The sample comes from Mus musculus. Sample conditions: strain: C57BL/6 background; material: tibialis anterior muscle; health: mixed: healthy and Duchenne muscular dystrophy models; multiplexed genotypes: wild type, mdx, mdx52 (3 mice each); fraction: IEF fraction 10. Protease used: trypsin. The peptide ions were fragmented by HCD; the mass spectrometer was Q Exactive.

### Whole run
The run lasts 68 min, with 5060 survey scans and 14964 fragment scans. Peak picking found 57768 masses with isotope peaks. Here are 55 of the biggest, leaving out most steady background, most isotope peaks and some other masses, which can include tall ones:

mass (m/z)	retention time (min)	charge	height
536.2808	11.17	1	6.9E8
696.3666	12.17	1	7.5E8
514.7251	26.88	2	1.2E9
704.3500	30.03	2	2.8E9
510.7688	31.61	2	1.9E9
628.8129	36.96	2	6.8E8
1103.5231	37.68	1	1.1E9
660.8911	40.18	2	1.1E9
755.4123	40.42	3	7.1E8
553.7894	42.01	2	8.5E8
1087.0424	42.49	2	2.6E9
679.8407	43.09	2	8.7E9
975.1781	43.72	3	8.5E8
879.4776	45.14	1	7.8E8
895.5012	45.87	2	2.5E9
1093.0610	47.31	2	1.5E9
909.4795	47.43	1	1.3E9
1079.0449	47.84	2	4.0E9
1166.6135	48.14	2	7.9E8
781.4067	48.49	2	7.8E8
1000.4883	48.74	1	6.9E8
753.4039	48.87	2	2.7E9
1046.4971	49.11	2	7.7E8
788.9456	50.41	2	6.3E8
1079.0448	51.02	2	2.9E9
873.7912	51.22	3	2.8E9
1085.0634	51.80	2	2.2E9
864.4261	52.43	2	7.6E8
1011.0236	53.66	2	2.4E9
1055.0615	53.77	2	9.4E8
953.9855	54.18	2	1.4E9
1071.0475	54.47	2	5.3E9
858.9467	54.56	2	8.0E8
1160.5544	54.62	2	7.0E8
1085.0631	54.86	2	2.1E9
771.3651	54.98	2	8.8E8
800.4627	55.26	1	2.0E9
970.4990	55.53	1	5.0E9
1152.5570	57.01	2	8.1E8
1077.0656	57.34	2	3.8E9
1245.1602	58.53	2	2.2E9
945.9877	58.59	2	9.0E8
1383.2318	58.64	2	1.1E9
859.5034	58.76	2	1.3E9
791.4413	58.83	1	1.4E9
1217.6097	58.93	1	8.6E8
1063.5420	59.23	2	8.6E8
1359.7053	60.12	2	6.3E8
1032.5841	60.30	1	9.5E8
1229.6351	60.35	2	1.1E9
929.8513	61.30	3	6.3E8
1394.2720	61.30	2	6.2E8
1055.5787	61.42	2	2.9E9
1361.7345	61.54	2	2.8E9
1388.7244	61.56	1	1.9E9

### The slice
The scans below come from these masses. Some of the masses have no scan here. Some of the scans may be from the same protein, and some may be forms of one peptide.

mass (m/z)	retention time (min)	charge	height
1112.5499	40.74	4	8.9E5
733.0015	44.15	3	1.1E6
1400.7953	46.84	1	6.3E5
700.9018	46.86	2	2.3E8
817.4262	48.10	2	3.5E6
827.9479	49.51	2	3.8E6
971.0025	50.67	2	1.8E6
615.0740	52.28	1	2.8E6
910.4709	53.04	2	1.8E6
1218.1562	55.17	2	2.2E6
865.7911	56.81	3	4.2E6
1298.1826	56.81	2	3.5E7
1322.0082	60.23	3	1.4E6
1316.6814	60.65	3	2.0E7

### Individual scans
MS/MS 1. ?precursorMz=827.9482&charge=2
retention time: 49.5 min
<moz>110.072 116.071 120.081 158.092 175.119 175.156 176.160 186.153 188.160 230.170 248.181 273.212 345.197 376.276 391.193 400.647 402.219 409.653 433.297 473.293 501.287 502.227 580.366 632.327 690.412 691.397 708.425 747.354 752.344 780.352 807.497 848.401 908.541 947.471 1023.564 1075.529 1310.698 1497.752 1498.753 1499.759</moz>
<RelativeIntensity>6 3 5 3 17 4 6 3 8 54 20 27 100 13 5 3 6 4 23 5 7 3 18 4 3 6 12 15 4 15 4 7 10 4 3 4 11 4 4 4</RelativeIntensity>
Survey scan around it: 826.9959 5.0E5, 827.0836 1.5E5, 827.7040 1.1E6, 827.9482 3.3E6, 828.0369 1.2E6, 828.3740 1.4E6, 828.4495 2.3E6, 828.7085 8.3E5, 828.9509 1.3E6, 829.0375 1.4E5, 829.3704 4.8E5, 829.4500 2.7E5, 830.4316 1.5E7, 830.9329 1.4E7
Top candidate: [TMT6plex]-N[Deamidated]GVMDTVQFGK[TMT6plex] (prob. 99%)
Fragment assignments: 376.276 -> y1, 433.297 -> y2, 580.366 -> y3, 708.425 -> y4, 807.497 -> y5, 908.541 -> y6, 1023.564 -> y7, 1310.698 -> y10, 345.197 -> b1, 402.219 -> b2, 501.287 -> b3, 632.327 -> b4, 747.354 -> b5, 848.401 -> b6, 947.471 -> b7, 1075.529 -> b8, 690.412 -> y4-H2O, 691.397 -> y4-NH3, 473.293 -> a3, 120.081 -> F immonium, 230.170 -> tag ion

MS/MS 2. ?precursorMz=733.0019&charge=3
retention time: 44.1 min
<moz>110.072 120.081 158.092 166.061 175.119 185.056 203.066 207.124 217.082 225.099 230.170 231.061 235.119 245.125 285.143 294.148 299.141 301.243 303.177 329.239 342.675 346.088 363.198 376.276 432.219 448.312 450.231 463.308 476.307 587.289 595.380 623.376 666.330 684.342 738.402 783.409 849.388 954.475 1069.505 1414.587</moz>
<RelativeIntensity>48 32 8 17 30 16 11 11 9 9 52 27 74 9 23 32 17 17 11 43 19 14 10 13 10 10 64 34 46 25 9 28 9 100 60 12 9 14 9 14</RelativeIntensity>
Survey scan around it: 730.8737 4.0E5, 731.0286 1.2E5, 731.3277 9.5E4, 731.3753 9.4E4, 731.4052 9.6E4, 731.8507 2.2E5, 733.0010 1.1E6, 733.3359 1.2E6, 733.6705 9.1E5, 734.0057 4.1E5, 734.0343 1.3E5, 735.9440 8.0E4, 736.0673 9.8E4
Top candidate: [TMT6plex]-VFFDTDDDDDVPHSTSR (prob. 99%)
Fragment assignments: 175.119 -> y1, 363.198 -> y3, 450.231 -> y4, 587.289 -> y5, 294.148 -> y5 2+, 684.342 -> y6, 342.675 -> y6 2+, 783.409 -> y7, 329.239 -> b1, 476.307 -> b2, 623.376 -> b3, 738.402 -> b4, 954.475 -> b6, 1069.505 -> b7, 1414.587 -> b10, 158.092 -> y1-NH3, 245.125 -> y2-NH3, 432.219 -> y4-H2O, 285.143 -> y5-H2O 2+, 666.330 -> y6-H2O, 301.243 -> a1, 448.312 -> a2, 595.380 -> a3, 203.066 -> internal-DD-CO, 207.124 -> internal-PH-CO, 217.082 -> internal-DT, 225.099 -> internal-HS, 231.061 -> internal-DD, 235.119 -> internal-PH, 346.088 -> internal-DDD, 110.072 -> H immonium, 120.081 -> F immonium, 230.170 -> tag ion

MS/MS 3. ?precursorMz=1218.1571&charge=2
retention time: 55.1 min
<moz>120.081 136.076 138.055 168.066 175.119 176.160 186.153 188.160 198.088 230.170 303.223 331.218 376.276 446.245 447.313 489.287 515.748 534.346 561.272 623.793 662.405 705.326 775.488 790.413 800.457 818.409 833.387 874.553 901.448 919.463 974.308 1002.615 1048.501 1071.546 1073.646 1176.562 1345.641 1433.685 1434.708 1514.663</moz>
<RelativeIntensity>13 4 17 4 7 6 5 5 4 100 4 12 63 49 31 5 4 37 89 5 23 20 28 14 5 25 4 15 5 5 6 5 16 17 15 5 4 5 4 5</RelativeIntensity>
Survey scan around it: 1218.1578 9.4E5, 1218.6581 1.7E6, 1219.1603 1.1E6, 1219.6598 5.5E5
Top candidate: [TMT6plex]-TDDSGLTEQSVAQVLQSAK[TMT6plex] (prob. 99%)
Fragment assignments: 376.276 -> y1, 447.313 -> y2, 534.346 -> y3, 662.405 -> y4, 775.488 -> y5, 874.553 -> y6, 1002.615 -> y7, 1073.646 -> y8, 331.218 -> b1, 446.245 -> b2, 561.272 -> b3, 705.326 -> b5, 818.409 -> b6, 919.463 -> b7, 1048.501 -> b8, 1176.562 -> b9, 1433.685 -> b12, 800.457 -> y13-H2O 2+, 901.448 -> b7-H2O, 1345.641 -> b11-NH3, 303.223 -> a1, 790.413 -> a6, 230.170 -> tag ion

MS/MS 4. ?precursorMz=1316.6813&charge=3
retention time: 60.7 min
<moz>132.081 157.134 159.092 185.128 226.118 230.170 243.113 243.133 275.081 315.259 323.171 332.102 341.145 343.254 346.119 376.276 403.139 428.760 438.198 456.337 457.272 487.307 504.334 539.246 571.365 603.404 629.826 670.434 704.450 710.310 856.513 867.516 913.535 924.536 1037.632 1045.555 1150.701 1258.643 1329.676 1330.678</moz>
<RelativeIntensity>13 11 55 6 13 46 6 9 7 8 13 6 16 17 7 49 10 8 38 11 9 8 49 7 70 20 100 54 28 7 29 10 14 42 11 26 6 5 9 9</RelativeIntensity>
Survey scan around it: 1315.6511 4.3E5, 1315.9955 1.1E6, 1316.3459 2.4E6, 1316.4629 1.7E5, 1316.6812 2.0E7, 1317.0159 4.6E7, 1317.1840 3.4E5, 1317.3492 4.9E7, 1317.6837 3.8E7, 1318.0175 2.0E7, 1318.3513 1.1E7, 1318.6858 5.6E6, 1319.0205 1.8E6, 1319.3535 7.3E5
Top candidate: [TMT6plex]-LLDVWGC[Carbamidomethyl]NAALEWTPPQDTGNTELLGYTVQK[TMT6plex] (prob. 99%)
Fragment assignments: 376.276 -> y1, 504.334 -> y2, 603.404 -> y3, 704.450 -> y4, 867.516 -> y5, 924.536 -> y6, 1150.701 -> y8, 1045.555 -> y17 2+, 343.254 -> b1, 456.337 -> b2, 571.365 -> b3, 670.434 -> b4, 856.513 -> b5, 913.535 -> b6, 1258.643 -> b9, 1329.676 -> b10, 487.307 -> y2-NH3, 315.259 -> a1, 157.134 -> internal-AL-CO, 185.128 -> internal-AL, 226.118 -> internal-PQ, 243.133 -> internal-LE, 275.081 -> internal-C[Carbamidomethyl]N, 323.171 -> internal-PPQ, 332.102 -> internal-GC[Carbamidomethyl]N, 341.145 -> internal-PQD, 346.119 -> internal-C[Carbamidomethyl]NA, 403.139 -> internal-GC[Carbamidomethyl]NA, 438.198 -> internal-PPQD, 539.246 -> internal-PPQDT, 159.092 -> W immonium, 230.170 -> tag ion, 1330.678 -> b10 isotope

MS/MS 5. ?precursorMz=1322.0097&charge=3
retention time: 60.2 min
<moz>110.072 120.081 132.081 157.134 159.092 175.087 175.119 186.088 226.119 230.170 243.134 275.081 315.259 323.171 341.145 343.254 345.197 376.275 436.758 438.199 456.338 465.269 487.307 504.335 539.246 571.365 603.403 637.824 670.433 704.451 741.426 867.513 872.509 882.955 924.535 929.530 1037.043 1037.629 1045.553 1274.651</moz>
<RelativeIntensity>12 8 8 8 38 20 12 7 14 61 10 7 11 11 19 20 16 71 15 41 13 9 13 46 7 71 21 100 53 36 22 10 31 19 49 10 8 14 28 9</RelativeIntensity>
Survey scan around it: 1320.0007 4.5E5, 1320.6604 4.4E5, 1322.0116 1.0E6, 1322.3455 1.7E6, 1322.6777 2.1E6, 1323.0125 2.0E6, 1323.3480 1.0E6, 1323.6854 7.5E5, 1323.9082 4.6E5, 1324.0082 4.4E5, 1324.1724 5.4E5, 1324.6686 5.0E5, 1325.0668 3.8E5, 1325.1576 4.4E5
Relative to scan 4, the neutral mass is about 15.99 Da heavier. The peaks in common include that scan's b4, y1, y2, y3, y4, y5, y6 and y17 2+. Moved by the same mass: scan 4's b5 to 872.509, b6 to 929.530, b9 to 1274.651.
Top candidate: [TMT6plex]-LLDVW[Oxidation]GC[Carbamidomethyl]NAALEWTPPQDTGNTELLGYTVQK[TMT6plex] (prob. 90%)
Fragment assignments: 376.275 -> y1, 504.335 -> y2, 603.403 -> y3, 704.451 -> y4, 867.513 -> y5, 924.535 -> y6, 1037.629 -> y7, 1045.553 -> y17 2+, 343.254 -> b1, 456.338 -> b2, 571.365 -> b3, 670.433 -> b4, 872.509 -> b5, 929.530 -> b6, 1274.651 -> b9, 487.307 -> y2-NH3, 1037.043 -> y17-NH3 2+, 315.259 -> a1, 186.088 -> internal-NA, 226.119 -> internal-PQ, 243.134 -> internal-LE, 275.081 -> internal-C[Carbamidomethyl]N, 323.171 -> internal-PPQ, 341.145 -> internal-PQD, 438.199 -> internal-PPQD, 539.246 -> internal-PPQDT, 159.092 -> W immonium, 230.170 -> tag ion

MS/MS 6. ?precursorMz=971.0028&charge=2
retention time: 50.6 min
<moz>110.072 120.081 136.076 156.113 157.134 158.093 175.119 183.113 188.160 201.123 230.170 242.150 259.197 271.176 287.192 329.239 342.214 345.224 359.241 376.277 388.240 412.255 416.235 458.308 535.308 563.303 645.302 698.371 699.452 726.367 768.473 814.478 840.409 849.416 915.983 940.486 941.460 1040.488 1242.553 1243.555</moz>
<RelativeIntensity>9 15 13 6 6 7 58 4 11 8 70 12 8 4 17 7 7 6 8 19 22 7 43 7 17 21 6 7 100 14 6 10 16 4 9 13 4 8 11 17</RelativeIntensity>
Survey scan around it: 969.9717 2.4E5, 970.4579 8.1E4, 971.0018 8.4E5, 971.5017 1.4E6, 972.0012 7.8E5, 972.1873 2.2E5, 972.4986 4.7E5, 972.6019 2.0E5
Top candidate: [TMT6plex]-GEFYNEASN[Deamidated]LQVAIR (prob. 99%)
Fragment assignments: 175.119 -> y1, 359.241 -> y3, 458.308 -> y4, 699.452 -> y6, 814.478 -> y7, 287.192 -> b1, 416.235 -> b2, 563.303 -> b3, 726.367 -> b4, 840.409 -> b5, 1040.488 -> b7, 1242.553 -> b9, 158.093 -> y1-NH3, 271.176 -> y2-NH3, 342.214 -> y3-NH3, 259.197 -> a1, 388.240 -> a2, 535.308 -> a3, 698.371 -> a4, 242.150 -> internal-LQ, 412.255 -> internal-LQVA, 120.081 -> F immonium, 136.076 -> Y immonium, 230.170 -> tag ion, 1243.555 -> b9 isotope

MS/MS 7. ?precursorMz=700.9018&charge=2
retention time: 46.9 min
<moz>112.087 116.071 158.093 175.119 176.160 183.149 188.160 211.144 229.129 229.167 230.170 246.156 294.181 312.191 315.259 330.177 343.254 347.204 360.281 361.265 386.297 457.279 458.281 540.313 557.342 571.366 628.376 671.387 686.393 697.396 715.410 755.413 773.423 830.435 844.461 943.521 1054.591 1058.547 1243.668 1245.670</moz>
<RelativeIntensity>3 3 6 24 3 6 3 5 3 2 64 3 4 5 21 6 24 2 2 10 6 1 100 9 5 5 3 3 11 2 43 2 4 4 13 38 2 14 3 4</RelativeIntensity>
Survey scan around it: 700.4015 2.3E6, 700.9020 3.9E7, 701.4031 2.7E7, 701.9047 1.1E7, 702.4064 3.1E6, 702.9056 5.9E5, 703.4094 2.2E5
Top candidate: [TMT6plex]-LDIDSAPITAR (prob. 99%)
Fragment assignments: 175.119 -> y1, 246.156 -> y2, 347.204 -> y3, 557.342 -> y5, 628.376 -> y6, 715.410 -> y7, 830.435 -> y8, 943.521 -> y9, 1058.547 -> y10, 343.254 -> b1, 458.281 -> b2, 571.366 -> b3, 686.393 -> b4, 773.423 -> b5, 844.461 -> b6, 1054.591 -> b8, 158.093 -> y1-NH3, 229.129 -> y2-NH3, 330.177 -> y3-NH3, 540.313 -> y5-NH3, 697.396 -> y7-H2O, 755.413 -> b5-H2O, 315.259 -> a1, 183.149 -> internal-PI-CO, 211.144 -> internal-PI, 294.181 -> internal-PIT-H2O, 312.191 -> internal-PIT, 112.087 -> R-NH3 immonium, 230.170 -> tag ion

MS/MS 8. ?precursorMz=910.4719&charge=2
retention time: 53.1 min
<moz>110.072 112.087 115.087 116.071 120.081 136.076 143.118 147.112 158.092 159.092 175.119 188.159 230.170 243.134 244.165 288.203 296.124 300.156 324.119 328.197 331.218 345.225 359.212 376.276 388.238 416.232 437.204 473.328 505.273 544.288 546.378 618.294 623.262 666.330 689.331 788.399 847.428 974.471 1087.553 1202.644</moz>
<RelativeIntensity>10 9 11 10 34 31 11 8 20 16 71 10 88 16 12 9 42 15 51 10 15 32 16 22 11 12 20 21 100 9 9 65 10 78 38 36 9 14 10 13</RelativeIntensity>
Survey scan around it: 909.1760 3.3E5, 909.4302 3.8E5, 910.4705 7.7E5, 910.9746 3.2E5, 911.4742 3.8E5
Top candidate: [TMT6plex]-EGSDAVWLLDSGSVR (prob. 99%)
Fragment assignments: 175.119 -> y1, 505.273 -> y5, 1202.644 -> y11, 359.212 -> b1, 416.232 -> b2, 618.294 -> b4, 689.331 -> b5, 788.399 -> b6, 974.471 -> b7, 1087.553 -> b8, 158.092 -> y1-NH3, 331.218 -> a1, 388.238 -> a2, 112.087 -> R-NH3 immonium, 159.092 -> W immonium, 230.170 -> tag ion

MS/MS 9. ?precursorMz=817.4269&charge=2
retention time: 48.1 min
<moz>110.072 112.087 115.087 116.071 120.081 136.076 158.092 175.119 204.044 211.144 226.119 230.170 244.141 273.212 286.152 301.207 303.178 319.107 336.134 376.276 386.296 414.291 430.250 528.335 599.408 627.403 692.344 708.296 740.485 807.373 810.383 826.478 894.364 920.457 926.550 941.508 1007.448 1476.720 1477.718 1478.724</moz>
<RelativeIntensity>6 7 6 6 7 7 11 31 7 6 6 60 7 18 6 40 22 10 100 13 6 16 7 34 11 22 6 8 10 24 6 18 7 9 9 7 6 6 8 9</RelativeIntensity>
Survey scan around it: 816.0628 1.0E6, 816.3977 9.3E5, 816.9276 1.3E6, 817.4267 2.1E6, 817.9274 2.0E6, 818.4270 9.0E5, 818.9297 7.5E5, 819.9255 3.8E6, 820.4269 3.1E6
Top candidate: [TMT6plex]-AINVLGEASVDC[Carbamidomethyl]R[Deamidated] (prob. 30%)
Fragment assignments: 336.134 -> y2, 708.296 -> y6, 894.364 -> y8, 1007.448 -> y9, 301.207 -> b1, 414.291 -> b2, 528.335 -> b3, 627.403 -> b4, 740.485 -> b5, 926.550 -> b7, 158.092 -> y1-H2O, 319.107 -> y2-NH3, 273.212 -> a1, 386.296 -> a2, 599.408 -> a4, 230.170 -> tag ion

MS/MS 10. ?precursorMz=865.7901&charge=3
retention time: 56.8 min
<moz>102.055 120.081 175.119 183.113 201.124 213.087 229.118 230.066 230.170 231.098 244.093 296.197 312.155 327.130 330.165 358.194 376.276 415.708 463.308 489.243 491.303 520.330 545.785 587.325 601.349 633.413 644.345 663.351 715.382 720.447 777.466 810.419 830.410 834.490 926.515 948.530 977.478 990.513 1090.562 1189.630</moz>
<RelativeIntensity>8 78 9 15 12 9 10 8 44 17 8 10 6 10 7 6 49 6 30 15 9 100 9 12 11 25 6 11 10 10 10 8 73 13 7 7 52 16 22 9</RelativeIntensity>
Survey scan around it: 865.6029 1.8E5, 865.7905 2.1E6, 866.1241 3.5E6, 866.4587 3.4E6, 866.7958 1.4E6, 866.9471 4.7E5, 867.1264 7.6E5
Top candidate: [TMT6plex]-EK[Succinyl]GADFLVTEVENGGSLGSK[TMT6plex] (prob. 90%)
Fragment assignments: 376.276 -> y1, 463.308 -> y2, 520.330 -> y3, 633.413 -> y4, 720.447 -> y5, 777.466 -> y6, 834.490 -> y7, 948.530 -> y8, 587.325 -> b2, 644.345 -> b3, 715.382 -> b4, 358.194 -> b4 2+, 830.410 -> b5, 415.708 -> b5 2+, 977.478 -> b6, 489.243 -> b6 2+, 1090.562 -> b7, 545.785 -> b7 2+, 1189.630 -> b8, 183.113 -> internal-VT-H2O, 201.124 -> internal-VT, 213.087 -> internal-TE-H2O, 229.118 -> internal-EV, 231.098 -> internal-TE, 244.093 -> internal-EN, 312.155 -> internal-VTE-H2O, 330.165 -> internal-VTE, 102.055 -> E immonium, 120.081 -> F immonium, 230.170 -> tag ion

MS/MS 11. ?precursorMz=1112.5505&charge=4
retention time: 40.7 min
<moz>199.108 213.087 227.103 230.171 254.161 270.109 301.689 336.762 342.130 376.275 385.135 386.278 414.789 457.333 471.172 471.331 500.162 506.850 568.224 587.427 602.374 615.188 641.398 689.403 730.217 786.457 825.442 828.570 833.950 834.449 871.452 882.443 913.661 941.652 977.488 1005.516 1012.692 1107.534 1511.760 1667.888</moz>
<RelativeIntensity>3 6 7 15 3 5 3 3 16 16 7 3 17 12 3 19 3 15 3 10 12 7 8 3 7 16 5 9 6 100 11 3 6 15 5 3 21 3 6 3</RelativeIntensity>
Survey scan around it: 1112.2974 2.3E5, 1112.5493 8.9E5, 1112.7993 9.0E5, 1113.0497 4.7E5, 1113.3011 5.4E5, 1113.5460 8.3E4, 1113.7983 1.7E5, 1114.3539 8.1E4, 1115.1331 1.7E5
Top candidate: [TMT6plex]-K[TMT6plex]LAGLAPGDDDDDPDEEPEPEDPRAPSSQSAPSPEK[TMT6plex] selected as M+1 (prob. 90%)
Fragment assignments: 376.275 -> y1, 602.374 -> y3, 301.689 -> y3 2+, 689.403 -> y4, 786.457 -> y5, 1667.888 -> y14, 834.449 -> y14 2+, 587.427 -> b1, 386.278 -> b3 2+, 828.570 -> b4, 414.789 -> b4 2+, 941.652 -> b5, 471.331 -> b5 2+, 1012.692 -> b6, 506.850 -> b6 2+, 641.398 -> b9 2+, 871.452 -> b13 2+, 977.488 -> b15 2+, 825.442 -> y14-H2O 2+, 913.661 -> a5, 199.108 -> internal-EP-CO, 213.087 -> internal-DP, 227.103 -> internal-EP, 254.161 -> internal-PR, 270.109 -> internal-PGD, 342.130 -> internal-PDE, 385.135 -> internal-PGDD, 471.172 -> internal-PDEE, 500.162 -> internal-PGDDD, 568.224 -> internal-PDEEP, 615.188 -> internal-PGDDDD, 230.171 -> tag ion

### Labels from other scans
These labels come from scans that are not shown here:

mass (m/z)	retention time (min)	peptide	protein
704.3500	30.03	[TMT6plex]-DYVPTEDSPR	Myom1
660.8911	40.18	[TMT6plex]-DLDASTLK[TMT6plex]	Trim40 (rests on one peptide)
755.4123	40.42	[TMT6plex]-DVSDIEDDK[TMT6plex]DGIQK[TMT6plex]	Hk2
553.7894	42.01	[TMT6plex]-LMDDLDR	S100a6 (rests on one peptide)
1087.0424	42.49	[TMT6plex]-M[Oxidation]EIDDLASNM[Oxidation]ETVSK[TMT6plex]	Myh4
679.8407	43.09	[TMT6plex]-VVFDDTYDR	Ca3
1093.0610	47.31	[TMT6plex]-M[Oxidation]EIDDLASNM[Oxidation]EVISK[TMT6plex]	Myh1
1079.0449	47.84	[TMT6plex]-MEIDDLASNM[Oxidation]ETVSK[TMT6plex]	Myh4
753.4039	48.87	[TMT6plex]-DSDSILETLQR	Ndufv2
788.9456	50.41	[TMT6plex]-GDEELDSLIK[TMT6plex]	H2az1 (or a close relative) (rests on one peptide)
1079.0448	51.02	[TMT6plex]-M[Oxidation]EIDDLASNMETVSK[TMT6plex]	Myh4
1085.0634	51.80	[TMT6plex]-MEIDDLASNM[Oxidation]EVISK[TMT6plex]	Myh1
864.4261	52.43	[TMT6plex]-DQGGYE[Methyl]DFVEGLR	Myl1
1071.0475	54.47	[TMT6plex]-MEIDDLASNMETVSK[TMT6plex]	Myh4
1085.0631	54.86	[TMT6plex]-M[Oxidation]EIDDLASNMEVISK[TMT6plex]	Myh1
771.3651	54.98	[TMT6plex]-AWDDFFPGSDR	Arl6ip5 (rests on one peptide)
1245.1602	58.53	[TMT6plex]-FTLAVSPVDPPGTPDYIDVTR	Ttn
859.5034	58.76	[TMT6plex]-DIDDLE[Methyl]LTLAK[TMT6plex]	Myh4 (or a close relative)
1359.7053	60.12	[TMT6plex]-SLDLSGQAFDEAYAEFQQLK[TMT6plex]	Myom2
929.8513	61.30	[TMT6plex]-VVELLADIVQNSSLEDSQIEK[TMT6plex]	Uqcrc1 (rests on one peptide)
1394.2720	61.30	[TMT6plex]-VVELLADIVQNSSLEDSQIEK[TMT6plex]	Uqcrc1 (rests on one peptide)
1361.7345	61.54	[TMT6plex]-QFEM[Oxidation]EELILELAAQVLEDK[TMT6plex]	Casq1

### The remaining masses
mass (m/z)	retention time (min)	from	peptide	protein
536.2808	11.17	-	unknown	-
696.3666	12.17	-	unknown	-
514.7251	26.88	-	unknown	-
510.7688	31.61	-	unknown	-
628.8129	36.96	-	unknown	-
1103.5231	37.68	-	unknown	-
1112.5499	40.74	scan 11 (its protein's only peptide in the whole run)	[TMT6plex]-K[TMT6plex]LAGLAPGDDDDDPDEEPEPEDPRAPSSQSAPSPEK[TMT6plex] selected as M+1	Dhrs13 (rests on one peptide)
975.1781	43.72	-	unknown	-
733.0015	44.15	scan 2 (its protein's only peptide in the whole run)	[TMT6plex]-VFFDTDDDDDVPHSTSR	Pja1 (rests on one peptide)
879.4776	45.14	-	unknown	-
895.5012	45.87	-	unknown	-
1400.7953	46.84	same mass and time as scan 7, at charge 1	[TMT6plex]-LDIDSAPITAR	Pkm
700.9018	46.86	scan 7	[TMT6plex]-LDIDSAPITAR	Pkm
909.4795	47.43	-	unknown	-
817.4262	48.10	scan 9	[TMT6plex]-AINVLGEASVDC[Carbamidomethyl]R[Deamidated] (only a guess)	Mybph, if the peptide is right
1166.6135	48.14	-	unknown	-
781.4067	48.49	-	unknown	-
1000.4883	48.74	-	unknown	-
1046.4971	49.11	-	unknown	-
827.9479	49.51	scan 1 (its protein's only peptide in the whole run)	[TMT6plex]-N[Deamidated]GVMDTVQFGK[TMT6plex]	Apool (rests on one peptide)
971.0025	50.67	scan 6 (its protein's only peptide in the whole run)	[TMT6plex]-GEFYNEASN[Deamidated]LQVAIR	Ndufv1 (rests on one peptide)
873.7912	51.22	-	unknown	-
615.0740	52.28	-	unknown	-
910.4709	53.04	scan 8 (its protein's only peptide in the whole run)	[TMT6plex]-EGSDAVWLLDSGSVR	Qsox2 (rests on one peptide)
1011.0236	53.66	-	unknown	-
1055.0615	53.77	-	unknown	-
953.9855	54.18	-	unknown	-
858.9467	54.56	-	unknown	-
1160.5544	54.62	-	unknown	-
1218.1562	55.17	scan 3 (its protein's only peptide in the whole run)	[TMT6plex]-TDDSGLTEQSVAQVLQSAK[TMT6plex]	Copz2 (rests on one peptide)
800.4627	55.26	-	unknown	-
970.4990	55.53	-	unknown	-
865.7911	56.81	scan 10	[TMT6plex]-EK[Succinyl]GADFLVTEVENGGSLGSK[TMT6plex]	Pkm
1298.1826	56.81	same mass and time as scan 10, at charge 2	[TMT6plex]-EK[Succinyl]GADFLVTEVENGGSLGSK[TMT6plex]	Pkm
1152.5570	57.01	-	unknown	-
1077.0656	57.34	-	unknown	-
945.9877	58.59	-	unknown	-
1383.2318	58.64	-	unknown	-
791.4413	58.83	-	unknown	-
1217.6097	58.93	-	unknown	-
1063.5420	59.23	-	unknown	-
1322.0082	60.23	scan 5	[TMT6plex]-LLDVW[Oxidation]GC[Carbamidomethyl]NAALEWTPPQDTGNTELLGYTVQK[TMT6plex]	Mybph
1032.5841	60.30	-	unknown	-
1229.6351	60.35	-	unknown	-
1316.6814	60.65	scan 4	[TMT6plex]-LLDVWGC[Carbamidomethyl]NAALEWTPPQDTGNTELLGYTVQK[TMT6plex]	Mybph
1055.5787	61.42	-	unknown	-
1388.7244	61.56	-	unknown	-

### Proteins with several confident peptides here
- Scans 7 and 10: 2 peptides of Pyruvate kinase PKM (Pkm, P52480). These scans cover residues 33-43 and 187-206 of its 531 residues.